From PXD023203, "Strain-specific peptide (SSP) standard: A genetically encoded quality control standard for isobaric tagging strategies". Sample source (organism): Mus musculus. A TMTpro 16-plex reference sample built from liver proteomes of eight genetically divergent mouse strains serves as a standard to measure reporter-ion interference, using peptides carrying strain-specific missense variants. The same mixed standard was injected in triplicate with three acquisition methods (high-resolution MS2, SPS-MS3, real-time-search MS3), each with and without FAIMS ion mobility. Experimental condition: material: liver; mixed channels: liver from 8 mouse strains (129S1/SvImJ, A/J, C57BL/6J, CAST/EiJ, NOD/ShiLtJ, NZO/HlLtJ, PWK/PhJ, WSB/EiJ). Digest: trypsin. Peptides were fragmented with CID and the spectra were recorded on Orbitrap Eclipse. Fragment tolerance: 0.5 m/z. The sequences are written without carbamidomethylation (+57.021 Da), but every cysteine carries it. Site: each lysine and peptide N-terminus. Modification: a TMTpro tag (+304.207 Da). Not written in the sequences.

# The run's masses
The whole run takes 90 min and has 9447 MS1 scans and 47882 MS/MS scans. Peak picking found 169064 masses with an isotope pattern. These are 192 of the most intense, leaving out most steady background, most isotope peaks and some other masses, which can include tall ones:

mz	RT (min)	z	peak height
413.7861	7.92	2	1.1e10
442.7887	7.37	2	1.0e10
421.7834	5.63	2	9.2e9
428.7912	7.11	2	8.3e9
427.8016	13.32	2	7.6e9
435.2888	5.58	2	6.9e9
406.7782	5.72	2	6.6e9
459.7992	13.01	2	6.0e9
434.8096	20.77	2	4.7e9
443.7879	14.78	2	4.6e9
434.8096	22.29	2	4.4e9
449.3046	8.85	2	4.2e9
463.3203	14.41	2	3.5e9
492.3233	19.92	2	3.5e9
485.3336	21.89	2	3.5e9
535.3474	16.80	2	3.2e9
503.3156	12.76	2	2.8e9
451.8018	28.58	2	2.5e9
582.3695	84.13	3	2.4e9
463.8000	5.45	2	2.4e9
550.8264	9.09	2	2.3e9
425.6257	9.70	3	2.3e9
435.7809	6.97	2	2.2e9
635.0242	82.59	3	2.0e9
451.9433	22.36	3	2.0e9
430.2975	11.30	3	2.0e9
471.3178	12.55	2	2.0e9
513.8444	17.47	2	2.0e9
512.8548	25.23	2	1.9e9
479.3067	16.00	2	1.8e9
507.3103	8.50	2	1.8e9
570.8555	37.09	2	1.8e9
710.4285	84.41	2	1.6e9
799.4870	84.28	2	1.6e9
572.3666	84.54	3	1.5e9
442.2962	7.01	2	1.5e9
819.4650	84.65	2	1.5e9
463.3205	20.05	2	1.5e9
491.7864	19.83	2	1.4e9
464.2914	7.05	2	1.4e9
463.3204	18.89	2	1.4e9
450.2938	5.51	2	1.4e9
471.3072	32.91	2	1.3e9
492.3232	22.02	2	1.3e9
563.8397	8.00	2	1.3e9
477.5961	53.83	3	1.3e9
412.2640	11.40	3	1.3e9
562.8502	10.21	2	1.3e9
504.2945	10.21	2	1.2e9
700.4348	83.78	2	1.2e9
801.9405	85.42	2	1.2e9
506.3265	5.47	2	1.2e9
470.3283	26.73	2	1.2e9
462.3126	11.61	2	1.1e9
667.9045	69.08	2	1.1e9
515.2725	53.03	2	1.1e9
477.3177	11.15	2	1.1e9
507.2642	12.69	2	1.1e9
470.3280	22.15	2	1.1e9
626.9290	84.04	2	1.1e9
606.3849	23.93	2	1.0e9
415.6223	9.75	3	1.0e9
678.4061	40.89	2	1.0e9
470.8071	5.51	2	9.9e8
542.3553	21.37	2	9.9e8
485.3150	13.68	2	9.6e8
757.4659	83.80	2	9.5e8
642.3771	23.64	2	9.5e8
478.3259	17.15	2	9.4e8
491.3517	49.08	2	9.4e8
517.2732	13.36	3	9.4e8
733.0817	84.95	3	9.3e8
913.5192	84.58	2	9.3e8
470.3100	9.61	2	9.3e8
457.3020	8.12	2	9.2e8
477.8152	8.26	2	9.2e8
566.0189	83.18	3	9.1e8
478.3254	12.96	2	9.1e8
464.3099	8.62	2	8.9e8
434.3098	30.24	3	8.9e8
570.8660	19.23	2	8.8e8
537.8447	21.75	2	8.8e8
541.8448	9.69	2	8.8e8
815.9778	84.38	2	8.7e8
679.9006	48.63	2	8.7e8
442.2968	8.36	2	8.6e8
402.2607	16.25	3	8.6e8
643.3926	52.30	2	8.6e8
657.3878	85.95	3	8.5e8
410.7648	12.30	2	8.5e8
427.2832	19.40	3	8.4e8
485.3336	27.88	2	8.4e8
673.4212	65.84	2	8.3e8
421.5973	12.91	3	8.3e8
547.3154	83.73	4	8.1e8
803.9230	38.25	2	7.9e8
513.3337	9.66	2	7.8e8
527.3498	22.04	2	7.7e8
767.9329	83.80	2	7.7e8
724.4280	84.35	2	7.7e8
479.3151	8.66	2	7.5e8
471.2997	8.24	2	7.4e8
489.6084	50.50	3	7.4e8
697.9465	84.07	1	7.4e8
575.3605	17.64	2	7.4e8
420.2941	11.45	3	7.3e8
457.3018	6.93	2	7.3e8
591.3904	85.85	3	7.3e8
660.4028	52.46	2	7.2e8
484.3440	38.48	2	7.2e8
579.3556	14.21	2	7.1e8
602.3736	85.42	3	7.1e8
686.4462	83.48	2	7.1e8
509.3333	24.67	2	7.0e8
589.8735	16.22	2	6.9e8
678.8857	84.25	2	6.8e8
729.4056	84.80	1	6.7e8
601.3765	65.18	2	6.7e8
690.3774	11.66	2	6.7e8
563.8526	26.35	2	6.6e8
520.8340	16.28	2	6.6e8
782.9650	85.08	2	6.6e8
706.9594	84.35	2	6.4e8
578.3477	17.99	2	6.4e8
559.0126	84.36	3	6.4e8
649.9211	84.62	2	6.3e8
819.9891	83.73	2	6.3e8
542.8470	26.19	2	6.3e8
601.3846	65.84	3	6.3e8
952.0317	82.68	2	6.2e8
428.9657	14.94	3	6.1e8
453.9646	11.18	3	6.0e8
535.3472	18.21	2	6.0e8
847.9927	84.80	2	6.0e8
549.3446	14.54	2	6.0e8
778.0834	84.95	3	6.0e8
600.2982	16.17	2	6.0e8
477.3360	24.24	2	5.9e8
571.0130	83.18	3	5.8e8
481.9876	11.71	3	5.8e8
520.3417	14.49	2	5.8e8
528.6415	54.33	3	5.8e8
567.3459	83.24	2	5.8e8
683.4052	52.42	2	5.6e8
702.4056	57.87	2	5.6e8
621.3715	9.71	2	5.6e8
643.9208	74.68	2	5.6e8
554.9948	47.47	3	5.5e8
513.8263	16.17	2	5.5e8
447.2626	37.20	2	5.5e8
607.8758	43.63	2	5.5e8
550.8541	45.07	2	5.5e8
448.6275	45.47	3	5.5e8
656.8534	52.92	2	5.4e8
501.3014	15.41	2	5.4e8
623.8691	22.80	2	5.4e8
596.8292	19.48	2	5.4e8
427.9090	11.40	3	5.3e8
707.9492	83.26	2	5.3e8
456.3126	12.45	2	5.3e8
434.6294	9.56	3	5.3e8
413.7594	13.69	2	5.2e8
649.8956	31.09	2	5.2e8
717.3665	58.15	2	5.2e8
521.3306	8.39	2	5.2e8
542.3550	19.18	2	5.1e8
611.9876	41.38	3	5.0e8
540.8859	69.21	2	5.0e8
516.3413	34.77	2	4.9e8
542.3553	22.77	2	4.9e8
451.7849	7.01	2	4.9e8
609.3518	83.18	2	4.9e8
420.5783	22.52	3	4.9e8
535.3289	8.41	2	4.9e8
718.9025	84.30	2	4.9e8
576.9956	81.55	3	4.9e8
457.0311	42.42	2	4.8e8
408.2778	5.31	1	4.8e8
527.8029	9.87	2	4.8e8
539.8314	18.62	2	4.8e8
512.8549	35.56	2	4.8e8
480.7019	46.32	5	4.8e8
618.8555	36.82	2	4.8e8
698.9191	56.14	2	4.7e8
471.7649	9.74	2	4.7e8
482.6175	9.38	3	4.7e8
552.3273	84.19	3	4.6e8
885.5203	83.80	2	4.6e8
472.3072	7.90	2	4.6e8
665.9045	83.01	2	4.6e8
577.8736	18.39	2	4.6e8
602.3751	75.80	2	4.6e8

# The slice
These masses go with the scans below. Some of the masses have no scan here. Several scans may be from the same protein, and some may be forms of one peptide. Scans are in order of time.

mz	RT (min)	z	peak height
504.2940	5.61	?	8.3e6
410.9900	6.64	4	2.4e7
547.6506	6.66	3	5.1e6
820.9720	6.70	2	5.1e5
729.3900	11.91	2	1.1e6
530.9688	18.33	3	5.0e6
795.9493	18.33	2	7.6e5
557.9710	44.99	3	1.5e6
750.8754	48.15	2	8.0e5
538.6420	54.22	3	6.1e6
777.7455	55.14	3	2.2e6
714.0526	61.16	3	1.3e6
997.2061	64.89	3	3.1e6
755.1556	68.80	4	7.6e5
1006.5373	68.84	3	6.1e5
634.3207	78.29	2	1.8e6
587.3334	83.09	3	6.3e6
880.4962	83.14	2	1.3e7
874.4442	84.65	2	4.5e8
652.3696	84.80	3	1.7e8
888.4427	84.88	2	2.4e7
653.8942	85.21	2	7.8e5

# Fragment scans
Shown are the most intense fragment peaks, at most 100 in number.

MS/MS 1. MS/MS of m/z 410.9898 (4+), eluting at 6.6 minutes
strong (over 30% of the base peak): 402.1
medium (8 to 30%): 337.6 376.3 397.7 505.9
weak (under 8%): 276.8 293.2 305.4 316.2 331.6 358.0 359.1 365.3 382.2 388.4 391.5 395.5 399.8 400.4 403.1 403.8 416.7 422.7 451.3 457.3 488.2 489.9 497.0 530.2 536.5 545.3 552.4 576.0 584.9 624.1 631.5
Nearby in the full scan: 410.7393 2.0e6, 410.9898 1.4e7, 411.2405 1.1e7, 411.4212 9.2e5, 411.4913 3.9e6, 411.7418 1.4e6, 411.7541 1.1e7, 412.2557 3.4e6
Peptide: APGTPHSHTK
Confidence: 99%
From: Large ribosomal subunit protein eL18 (Rpl18, P35980)
Peak annotations: 337.6: y6+++, 376.3: b1, 397.7: b9+++, 451.3: y1, 457.3: y5++, 505.9: y6++, 530.2: b3, 631.5: b4

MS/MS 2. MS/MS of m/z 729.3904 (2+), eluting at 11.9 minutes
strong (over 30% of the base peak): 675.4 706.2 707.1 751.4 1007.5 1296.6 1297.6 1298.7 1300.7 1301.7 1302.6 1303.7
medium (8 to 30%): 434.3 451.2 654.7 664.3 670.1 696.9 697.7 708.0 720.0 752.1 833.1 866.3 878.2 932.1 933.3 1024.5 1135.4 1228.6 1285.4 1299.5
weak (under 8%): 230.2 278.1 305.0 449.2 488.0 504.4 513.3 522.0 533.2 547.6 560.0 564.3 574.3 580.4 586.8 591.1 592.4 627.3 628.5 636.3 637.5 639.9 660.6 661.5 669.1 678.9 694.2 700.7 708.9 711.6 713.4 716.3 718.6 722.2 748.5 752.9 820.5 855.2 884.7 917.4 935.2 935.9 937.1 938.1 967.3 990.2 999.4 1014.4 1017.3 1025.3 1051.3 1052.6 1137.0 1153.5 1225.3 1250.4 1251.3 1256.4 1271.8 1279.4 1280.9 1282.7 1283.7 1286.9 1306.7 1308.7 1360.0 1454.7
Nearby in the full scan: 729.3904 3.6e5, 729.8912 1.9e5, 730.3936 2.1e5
Peptide: T(fo)SADGNEK
Confidence: 90%
From: 14-3-3 protein gamma (Ywhag, P61982)
Peak annotations: 434.3: b1 or y1-NH3, 451.2: y1, 564.3: a3, 574.3: b3-H2O, 580.4: y2, 694.2: y3, 707.1: b4, 708.0: b4 13C, 751.4: y4, 866.3: y5, 878.2: b6, 1007.5: b7, 1024.5: y7, 1025.3: y7 13C

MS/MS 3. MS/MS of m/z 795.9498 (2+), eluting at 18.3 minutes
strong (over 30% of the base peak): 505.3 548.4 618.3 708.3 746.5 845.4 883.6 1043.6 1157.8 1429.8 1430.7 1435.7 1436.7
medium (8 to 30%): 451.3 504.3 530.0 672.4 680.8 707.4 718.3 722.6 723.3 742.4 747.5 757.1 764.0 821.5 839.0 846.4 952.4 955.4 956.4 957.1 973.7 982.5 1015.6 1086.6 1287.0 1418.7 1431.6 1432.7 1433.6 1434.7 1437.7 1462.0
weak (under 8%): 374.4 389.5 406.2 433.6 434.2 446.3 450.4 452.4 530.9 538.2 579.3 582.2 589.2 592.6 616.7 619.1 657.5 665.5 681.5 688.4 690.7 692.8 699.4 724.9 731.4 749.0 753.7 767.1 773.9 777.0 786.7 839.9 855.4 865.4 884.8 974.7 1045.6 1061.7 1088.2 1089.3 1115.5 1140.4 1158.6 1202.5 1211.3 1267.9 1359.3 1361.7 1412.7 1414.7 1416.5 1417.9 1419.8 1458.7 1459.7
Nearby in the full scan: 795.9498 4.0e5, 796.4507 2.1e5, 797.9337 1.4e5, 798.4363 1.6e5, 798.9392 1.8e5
Peptide: EALQHCPK
Confidence: 99%
From: Alanine--glyoxylate aminotransferase (Agxt, O35423)
Peak annotations: 406.2: a1, 451.3: y1, 452.4: y1 13C, 505.3: b2, 548.4: y2, 618.3: b3, 619.1: b3 13C, 708.3: y3, 746.5: b4, 747.5: b4 13C, 845.4: y4, 846.4: y4 13C, 865.4: b5-H2O, 883.6: b5, 884.8: b5 13C, 973.7: y5, 974.7: y5 13C, 1043.6: b6, 1086.6: y6, 1157.8: y7, 1158.6: y7 13C

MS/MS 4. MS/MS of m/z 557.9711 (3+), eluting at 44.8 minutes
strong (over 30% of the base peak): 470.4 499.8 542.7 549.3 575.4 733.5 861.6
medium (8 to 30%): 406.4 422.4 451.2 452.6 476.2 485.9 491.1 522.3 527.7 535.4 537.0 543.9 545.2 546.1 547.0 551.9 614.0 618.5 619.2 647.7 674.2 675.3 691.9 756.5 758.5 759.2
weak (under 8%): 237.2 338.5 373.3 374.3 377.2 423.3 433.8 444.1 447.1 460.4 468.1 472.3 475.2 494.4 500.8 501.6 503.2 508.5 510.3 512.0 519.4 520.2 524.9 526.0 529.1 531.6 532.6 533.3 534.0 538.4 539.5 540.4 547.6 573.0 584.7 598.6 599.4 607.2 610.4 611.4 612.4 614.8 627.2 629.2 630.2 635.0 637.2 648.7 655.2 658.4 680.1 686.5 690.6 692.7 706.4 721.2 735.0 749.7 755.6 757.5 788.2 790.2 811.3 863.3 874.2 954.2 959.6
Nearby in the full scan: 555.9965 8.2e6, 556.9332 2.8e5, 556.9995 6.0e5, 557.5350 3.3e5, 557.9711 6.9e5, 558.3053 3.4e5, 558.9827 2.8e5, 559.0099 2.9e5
Peptide: LAEDGAHVVVSS(fo)R
Confidence: 75%
Other candidates: LAEDGAHVVVS(fo)SR, 15%
These differ only in where the modification sits.
From: Dehydrogenase/reductase SDR family member 4 (Dhrs4, Q99LB2)
Peak annotations for the first candidate: 377.2: y3, 406.4: y7++, 422.4: b6-H2O++, 470.4: y9++, 476.2: y4, 491.1: b7-H2O++, 499.8: b7++, 527.7: y10++, 549.3: b8++, 575.4: y5, 618.5: b3, 674.2: y6, 675.3: y6 13C, 691.9: b11++, 733.5: b4, 861.6: b6

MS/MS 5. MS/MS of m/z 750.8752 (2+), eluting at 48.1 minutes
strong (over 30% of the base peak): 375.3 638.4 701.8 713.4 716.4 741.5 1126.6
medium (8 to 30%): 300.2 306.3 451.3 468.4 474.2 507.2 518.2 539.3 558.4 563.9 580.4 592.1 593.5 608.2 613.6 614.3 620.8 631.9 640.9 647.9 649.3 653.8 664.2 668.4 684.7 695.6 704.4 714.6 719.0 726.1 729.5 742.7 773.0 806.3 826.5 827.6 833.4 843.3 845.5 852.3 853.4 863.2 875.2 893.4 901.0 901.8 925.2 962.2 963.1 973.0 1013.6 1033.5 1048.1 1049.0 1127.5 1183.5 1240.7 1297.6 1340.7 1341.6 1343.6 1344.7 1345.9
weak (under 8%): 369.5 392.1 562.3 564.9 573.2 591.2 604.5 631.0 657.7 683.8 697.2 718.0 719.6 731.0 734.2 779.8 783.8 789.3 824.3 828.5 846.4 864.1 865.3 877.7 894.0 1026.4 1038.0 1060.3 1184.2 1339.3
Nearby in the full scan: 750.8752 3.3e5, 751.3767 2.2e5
Peptide: YAVGSACIGGGQG
Confidence: 99%
From: 3-ketoacyl-CoA thiolase, mitochondrial (Acaa2, Q8BWT1)
Peak annotations: 300.2: y4-H2O, 375.3: y5, 468.4: b1, 539.3: b2, 638.4: b3, 741.5: prec-H2O++, 789.3: y9-NH3, 806.3: y9, 853.4: b6, 863.2: y10, 864.1: y10 13C, 1013.6: b7, 1033.5: y12, 1126.6: b8, 1127.5: b8 13C, 1183.5: b9, 1240.7: b10, 1297.6: b11

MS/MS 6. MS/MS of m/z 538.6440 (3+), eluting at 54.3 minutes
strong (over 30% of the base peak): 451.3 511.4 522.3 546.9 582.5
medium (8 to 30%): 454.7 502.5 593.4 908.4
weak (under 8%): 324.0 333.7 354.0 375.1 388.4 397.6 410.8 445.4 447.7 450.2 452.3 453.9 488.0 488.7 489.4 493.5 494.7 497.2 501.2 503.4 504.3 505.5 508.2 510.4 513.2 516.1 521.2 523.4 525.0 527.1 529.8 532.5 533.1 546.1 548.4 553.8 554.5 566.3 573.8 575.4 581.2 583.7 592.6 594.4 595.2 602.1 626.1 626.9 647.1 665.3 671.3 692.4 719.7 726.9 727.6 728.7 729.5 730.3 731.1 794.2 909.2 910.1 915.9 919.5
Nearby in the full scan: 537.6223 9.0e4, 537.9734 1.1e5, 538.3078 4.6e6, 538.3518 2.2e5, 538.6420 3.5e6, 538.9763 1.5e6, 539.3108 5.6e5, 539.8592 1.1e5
Peptide: GMTAENLAAK
Confidence: 99%
From: 3-ketoacyl-CoA thiolase, mitochondrial (Acaa2, Q8BWT1)
Peak annotations: 451.3: y1, 452.3: y1 13C, 454.7: b6++, 493.5: b2, 502.5: b7-H2O++ or y7-NH3++, 504.3: y2-H2O, 505.5: y2-H2O 13C, 522.3: y2, 523.4: y2 13C, 546.9: b8++, 582.5: b9++, 593.4: y3, 665.3: b4, 908.4: b6, 909.2: b6 13C

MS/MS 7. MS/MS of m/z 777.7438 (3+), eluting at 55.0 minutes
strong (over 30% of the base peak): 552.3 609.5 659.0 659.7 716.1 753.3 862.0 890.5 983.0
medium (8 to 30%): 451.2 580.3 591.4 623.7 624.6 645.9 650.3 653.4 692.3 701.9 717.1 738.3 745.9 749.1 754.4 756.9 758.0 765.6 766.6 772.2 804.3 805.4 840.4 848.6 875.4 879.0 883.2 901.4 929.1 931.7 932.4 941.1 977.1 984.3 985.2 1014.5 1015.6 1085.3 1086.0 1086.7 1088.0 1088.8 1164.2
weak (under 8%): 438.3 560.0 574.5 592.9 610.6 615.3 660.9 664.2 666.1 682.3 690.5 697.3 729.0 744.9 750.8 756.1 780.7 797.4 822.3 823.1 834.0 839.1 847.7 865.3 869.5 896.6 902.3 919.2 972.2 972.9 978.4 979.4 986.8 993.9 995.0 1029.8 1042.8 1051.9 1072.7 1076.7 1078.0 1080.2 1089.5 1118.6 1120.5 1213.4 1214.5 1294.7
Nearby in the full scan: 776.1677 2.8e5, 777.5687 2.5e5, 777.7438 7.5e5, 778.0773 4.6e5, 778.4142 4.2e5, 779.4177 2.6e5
Peptide: QGTFHS(fo)QQALEYGTK
Confidence: 85%
From: Succinate--CoA ligase [ADP/GDP-forming] subunit alpha, mitochondrial (Suclg1, Q9WUM5)
Peak annotations: 451.2: y1, 552.3: y2, 591.4: b3 or y3-H2O, 609.5: y3, 610.6: y3 13C, 623.7: b8++, 650.3: b9-H2O++, 659.7: b9++, 716.1: b10++, 729.0: y10++, 738.3: b4, 797.4: y11++, 862.0: b12++, 875.4: b5, 890.5: b13++, 901.4: y5, 902.3: y5 13C, 941.1: b14++ or y14-H2O++, 1014.5: y6, 1015.6: y6 13C, 1118.6: b7

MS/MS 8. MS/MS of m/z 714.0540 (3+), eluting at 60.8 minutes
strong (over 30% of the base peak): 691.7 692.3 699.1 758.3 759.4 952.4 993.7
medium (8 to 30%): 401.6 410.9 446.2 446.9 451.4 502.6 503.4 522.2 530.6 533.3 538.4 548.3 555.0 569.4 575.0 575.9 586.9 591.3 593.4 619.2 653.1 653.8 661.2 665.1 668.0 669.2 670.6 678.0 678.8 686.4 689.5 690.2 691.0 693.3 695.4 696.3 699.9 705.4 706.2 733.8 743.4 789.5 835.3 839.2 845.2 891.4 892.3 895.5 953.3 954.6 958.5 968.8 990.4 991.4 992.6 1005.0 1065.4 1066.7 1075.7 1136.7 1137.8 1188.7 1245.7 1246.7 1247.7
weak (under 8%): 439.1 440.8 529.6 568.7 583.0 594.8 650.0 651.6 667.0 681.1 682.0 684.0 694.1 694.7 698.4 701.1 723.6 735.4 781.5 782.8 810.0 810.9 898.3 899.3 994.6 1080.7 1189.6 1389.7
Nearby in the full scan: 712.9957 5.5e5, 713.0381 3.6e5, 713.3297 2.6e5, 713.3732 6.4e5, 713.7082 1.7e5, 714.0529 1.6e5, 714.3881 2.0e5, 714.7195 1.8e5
Peptide: TNVSGGAIALGHPLGGS(fo)GSR
Confidence: 45%
Other candidates: TNVSGGAIALGHPLGGSGS(fo)R, 40%
These differ only in where the modification sits.
From: 3-ketoacyl-CoA thiolase, mitochondrial (Acaa2, Q8BWT1)
Peak annotations for the first candidate: 533.3: y11++, 548.3: y6, 568.7: y12++, 594.8: b10++, 661.2: y7, 689.5: y15++, 692.3: b12++, 735.4: a5, 758.3: y8, 759.4: y8 13C, 891.4: b7, 952.4: y10, 953.3: y10 13C, 1065.4: y11, 1188.7: b10, 1189.6: b10 13C, 1245.7: b11, 1246.7: b11 13C

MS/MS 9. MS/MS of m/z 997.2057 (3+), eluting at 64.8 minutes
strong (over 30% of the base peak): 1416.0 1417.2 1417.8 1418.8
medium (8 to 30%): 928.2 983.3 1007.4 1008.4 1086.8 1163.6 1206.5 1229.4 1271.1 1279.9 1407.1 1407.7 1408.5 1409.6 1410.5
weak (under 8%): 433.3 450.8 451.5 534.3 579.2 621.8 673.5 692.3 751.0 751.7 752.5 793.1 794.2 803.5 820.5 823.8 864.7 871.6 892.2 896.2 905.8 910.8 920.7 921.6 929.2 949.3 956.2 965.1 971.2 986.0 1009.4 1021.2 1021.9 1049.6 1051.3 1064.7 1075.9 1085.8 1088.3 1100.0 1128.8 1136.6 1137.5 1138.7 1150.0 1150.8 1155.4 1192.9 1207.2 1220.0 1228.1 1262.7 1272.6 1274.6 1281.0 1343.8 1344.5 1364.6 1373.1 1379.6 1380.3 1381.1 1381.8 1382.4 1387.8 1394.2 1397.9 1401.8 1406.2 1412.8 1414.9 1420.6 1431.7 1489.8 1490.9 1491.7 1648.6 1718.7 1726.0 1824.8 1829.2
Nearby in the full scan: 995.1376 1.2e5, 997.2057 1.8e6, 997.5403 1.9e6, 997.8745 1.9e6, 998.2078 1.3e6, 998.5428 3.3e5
Peptide: QTMQVDEHARPQTTLEQLQK
Confidence: 99%
From: 3-ketoacyl-CoA thiolase, mitochondrial (Acaa2, Q8BWT1)
Peak annotations: 534.3: b2, 579.2: y2, 692.3: y3, 820.5: y4, 949.3: y5, 983.3: y14-H2O++ or y14-NH3++, 1007.4: b6, 1049.6: y15++, 1136.6: b7, 1137.5: b7 13C, 1163.6: y7, 1206.5: b18++, 1344.5: b9, 1489.8: y10

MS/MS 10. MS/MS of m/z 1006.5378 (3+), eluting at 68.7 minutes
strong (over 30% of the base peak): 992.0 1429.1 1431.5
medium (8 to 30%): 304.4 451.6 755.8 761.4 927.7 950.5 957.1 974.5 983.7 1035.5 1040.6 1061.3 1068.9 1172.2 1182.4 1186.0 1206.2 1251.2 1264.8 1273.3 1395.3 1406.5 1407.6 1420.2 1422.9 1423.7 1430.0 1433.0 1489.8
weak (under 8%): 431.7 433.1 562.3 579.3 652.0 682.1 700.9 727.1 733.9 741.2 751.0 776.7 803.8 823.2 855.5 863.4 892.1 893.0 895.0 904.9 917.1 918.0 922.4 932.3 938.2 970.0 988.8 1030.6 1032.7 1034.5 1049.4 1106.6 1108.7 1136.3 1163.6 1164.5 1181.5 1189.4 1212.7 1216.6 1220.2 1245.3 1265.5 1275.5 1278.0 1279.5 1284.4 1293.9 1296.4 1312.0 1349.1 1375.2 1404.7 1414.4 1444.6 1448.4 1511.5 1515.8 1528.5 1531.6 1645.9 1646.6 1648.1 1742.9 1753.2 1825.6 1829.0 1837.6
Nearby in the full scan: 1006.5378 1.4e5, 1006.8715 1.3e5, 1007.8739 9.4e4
Relative to scan 9, the neutral mass is about 28.00 Da heavier. The peaks in common include scan 9's y2 and y10. Moved by the same mass: that scan's b2 to 562.3, b6 to 1035.5, b7 to 1164.5.
Peptide: QT(fo)MQVDEHARPQTTLEQLQK
Confidence: 85%
From: 3-ketoacyl-CoA thiolase, mitochondrial (Acaa2, Q8BWT1)
Peak annotations: 451.6: y1, 562.3: b2, 579.3: y2, 755.8: b10-H2O++, 927.7: y13++, 992.0: y14++, 1035.5: b6, 1040.6: y15-H2O++, 1164.5: b7, 1264.8: y8, 1489.8: y10, 1645.9: y11

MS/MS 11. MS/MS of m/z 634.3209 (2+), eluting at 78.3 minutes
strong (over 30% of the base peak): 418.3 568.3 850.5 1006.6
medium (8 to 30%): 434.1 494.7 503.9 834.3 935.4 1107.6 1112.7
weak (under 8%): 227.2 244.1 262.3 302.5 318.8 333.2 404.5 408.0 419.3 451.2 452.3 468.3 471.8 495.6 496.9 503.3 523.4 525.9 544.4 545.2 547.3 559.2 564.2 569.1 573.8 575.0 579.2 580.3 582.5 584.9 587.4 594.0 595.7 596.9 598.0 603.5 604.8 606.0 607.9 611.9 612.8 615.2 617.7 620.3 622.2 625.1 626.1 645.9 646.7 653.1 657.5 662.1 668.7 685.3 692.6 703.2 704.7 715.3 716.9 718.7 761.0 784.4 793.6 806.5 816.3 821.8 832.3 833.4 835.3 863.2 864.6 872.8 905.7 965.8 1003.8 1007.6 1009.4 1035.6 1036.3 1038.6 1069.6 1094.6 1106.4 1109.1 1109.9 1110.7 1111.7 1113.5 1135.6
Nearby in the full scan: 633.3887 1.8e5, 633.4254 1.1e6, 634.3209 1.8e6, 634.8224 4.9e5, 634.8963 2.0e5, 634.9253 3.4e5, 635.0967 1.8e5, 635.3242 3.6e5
Peptide: LPMGMTAEN
Confidence: 99%
From: 3-ketoacyl-CoA thiolase, mitochondrial (Acaa2, Q8BWT1)
Peak annotations: 244.1: y2-H2O, 333.2: y3, 418.3: b1, 419.3: b1 13C, 434.1: y4, 622.2: y6, 834.3: b5, 835.3: b5 13C, 850.5: y8, 935.4: b6, 1006.6: b7, 1007.6: b7 13C, 1107.6: a8, 1135.6: b8

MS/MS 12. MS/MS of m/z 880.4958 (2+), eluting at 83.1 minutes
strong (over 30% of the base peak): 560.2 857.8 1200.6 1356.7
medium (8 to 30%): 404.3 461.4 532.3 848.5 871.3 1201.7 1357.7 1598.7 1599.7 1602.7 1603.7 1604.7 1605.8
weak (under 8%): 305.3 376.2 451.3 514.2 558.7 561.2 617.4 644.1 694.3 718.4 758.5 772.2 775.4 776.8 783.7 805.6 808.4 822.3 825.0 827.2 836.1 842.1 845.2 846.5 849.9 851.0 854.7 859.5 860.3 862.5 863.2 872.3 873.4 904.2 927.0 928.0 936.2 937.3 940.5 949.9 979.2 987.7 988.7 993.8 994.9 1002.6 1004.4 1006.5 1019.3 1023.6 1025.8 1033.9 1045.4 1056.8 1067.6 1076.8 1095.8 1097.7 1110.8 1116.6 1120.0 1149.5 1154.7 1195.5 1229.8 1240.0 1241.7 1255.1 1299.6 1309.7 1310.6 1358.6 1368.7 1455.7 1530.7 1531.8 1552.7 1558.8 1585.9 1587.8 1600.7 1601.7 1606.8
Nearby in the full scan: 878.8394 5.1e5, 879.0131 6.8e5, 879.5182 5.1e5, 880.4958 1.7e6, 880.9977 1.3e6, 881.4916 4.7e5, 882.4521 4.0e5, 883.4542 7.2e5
Peptide: VGVPTETGALT(fo)LNR
Confidence: 90%
From: 3-ketoacyl-CoA thiolase, mitochondrial (Acaa2, Q8BWT1)
Peak annotations: 376.2: a1, 404.3: b1, 461.4: b2, 532.3: a3, 560.2: b3, 561.2: b3 13C, 758.5: b5, 859.5: a6, 871.3: prec-H2O++, 873.4: y8, 1002.6: y9, 1116.6: b9, 1200.6: y11, 1201.7: y11 13C, 1229.8: b10, 1299.6: y12, 1356.7: y13, 1357.7: y13 13C, 1585.9: b13

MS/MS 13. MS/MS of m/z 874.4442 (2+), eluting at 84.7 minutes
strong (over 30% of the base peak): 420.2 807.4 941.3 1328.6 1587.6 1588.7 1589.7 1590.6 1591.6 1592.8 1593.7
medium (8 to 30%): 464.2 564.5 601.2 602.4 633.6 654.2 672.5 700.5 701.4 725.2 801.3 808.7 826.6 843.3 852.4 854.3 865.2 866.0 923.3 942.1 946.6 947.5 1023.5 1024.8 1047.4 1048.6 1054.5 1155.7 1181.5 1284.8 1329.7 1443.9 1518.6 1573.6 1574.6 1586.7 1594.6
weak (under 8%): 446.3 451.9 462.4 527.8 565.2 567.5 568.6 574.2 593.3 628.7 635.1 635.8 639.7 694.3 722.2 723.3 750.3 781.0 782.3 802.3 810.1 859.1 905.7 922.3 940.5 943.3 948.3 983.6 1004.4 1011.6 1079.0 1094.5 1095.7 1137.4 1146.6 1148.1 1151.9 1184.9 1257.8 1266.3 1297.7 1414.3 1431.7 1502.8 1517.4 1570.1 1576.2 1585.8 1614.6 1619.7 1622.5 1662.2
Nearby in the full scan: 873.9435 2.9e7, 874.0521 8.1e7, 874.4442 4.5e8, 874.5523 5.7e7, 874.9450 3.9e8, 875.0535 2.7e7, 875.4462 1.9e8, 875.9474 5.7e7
Peptide: DFSATDLTEFAAR
Confidence: 99%
From: 3-ketoacyl-CoA thiolase, mitochondrial (Acaa2, Q8BWT1)
Peak annotations: 420.2: b1, 446.3: y4-H2O, 464.2: y4, 567.5: b2, 593.3: y5, 654.2: b3, 694.3: y6, 725.2: b4, 807.4: y7, 826.6: b5, 922.3: y8, 923.3: b6-H2O, 941.3: b6, 942.1: b6 13C, 1023.5: y9, 1054.5: b7, 1094.5: y10, 1095.7: y10 13C, 1137.4: b8-H2O, 1155.7: b8, 1181.5: y11, 1284.8: b9, 1328.6: y12, 1329.7: y12 13C, 1431.7: b10, 1502.8: b11, 1573.6: b12, 1574.6: b12 13C

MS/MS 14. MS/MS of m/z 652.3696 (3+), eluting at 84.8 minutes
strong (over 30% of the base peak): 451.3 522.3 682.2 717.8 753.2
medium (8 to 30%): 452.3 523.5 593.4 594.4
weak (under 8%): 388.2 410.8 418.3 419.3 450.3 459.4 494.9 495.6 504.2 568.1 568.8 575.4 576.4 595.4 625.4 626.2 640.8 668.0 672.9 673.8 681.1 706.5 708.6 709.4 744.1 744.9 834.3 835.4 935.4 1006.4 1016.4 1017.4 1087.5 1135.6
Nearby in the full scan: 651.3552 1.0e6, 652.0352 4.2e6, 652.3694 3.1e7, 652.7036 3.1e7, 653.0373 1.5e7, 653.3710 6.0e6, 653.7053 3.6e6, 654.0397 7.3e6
Relative to scan 6, the neutral mass is about 341.18 Da heavier. The peaks in common include that scan's y1, y2 and y3. Moved by the same mass, divided by the ion's charge: that scan's b2 to 834.3 (b5 here), b6++ to 625.4 (b9++ here), b8++ to 717.8 (b11++ here), b9++ to 753.2 (b12++ here).
Peptide: LPMGMTAENLAAK
Confidence: 99%
From: 3-ketoacyl-CoA thiolase, mitochondrial (Acaa2, Q8BWT1)
Peak annotations: 418.3: b1, 419.3: b1 13C, 451.3: y1, 452.3: y1 13C, 494.9: b7-H2O++, 522.3: y2, 523.5: y2 13C, 575.4: y3-H2O, 576.4: y3-H2O 13C, 593.4: y3, 594.4: y3 13C, 625.4: b9++, 682.2: b10++, 706.5: y4, 708.6: b11-H2O++, 717.8: b11++, 744.1: b12-H2O++, 753.2: b12++, 834.3: b5, 835.4: b5 13C, 935.4: b6, 1135.6: b8

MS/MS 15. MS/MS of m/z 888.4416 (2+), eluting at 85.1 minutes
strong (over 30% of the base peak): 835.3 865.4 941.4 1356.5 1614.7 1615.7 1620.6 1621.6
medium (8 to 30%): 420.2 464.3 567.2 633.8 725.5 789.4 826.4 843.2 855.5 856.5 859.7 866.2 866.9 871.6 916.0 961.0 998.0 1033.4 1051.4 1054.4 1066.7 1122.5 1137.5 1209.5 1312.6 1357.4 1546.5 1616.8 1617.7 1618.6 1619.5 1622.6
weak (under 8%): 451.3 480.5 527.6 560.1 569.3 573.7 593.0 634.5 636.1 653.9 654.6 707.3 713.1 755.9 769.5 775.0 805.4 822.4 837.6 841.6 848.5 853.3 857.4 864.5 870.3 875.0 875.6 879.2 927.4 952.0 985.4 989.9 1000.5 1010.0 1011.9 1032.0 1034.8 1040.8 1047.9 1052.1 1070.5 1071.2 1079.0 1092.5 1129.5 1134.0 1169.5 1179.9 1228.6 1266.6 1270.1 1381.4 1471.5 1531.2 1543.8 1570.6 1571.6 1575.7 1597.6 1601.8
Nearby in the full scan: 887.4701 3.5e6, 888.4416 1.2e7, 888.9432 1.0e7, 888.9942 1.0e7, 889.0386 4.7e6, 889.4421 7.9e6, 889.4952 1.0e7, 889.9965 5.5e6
Compared with scan 13, the neutral mass is about 27.99 Da heavier. Recurring here: scan 13's b1, b2, b4, b5, b6, b7 and y4. Shifted by that mass: that scan's b9 to 1312.6, b12 to 1601.8, y7 to 835.3, y9 to 1051.4, y10 to 1122.5.
Peptide: DFSATDLT(fo)EFAAR
Confidence: 85%
From: 3-ketoacyl-CoA thiolase, mitochondrial (Acaa2, Q8BWT1)
Peak annotations: 420.2: b1, 464.3: y4, 567.2: b2, 707.3: b4-H2O, 725.5: b4, 826.4: b5, 835.3: y7, 941.4: b6, 1033.4: y9-H2O, 1051.4: y9, 1054.4: b7, 1122.5: y10, 1209.5: y11, 1312.6: b9, 1356.5: y12, 1357.4: y12 13C, 1601.8: b12

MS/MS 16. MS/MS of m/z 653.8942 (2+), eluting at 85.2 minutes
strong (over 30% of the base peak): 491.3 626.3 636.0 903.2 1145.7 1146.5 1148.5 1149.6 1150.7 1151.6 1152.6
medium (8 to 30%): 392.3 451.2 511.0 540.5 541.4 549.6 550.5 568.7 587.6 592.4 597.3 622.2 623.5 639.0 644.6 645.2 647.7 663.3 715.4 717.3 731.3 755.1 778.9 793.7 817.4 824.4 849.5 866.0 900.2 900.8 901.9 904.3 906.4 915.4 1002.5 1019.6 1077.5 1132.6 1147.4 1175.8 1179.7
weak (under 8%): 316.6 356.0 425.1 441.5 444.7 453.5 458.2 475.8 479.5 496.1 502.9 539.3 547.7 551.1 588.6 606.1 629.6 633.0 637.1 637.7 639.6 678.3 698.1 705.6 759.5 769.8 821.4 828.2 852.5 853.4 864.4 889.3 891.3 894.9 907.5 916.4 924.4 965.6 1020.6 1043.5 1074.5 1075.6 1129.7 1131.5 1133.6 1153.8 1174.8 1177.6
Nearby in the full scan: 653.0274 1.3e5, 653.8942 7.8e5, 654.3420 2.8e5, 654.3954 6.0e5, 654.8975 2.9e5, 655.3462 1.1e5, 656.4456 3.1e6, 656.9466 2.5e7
Peptide: SSLAWGLLR
Confidence: 90%
From: ATP-binding cassette sub-family C member 6 (Abcc6, Q9R1S7)
Peak annotations: 392.3: b1, 451.2: a2, 592.4: b3, 663.3: b4, 715.4: y6, 849.5: b5, 906.4: b6, 907.5: b6 13C, 915.4: y8, 916.4: y8 13C, 1019.6: b7, 1020.6: b7 13C, 1132.6: b8, 1133.6: b8 13C

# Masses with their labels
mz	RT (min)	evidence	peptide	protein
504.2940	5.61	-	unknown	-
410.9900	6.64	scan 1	APGTPHSHTK	Rpl18
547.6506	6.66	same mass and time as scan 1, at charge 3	APGTPHSHTK	Rpl18
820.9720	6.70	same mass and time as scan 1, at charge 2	APGTPHSHTK	Rpl18
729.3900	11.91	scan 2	T(fo)SADGNEK	Ywhag
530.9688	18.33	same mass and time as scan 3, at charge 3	EALQHCPK	Agxt
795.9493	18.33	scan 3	EALQHCPK	Agxt
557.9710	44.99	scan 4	LAEDGAHVVVSS(fo)R (site uncertain)	Dhrs4
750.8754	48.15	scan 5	YAVGSACIGGGQG	Acaa2
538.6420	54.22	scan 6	GMTAENLAAK	Acaa2
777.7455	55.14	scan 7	QGTFHS(fo)QQALEYGTK	Suclg1
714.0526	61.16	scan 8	TNVSGGAIALGHPLGGS(fo)GSR (site uncertain)	Acaa2
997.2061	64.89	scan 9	QTMQVDEHARPQTTLEQLQK	Acaa2
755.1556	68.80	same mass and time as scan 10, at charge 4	QT(fo)MQVDEHARPQTTLEQLQK	Acaa2
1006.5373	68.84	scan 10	QT(fo)MQVDEHARPQTTLEQLQK	Acaa2
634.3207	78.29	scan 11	LPMGMTAEN	Acaa2
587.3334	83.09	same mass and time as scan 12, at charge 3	VGVPTETGALT(fo)LNR	Acaa2
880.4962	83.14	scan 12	VGVPTETGALT(fo)LNR	Acaa2
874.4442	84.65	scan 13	DFSATDLTEFAAR	Acaa2
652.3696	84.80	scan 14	LPMGMTAENLAAK	Acaa2
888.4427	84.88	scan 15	DFSATDLT(fo)EFAAR	Acaa2
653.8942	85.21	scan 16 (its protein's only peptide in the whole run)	SSLAWGLLR	Abcc6 (rests on one peptide)

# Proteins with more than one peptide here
- Scans 5, 6, 8, 9, 10, 11, 12, 13, 14 and 15: 8 peptides of 3-ketoacyl-CoA thiolase, mitochondrial (Acaa2, Q8BWT1). These scans cover residues 26-38, 77-90, 159-171, 215-234, 341-360 and 376-388 of its 397 residues.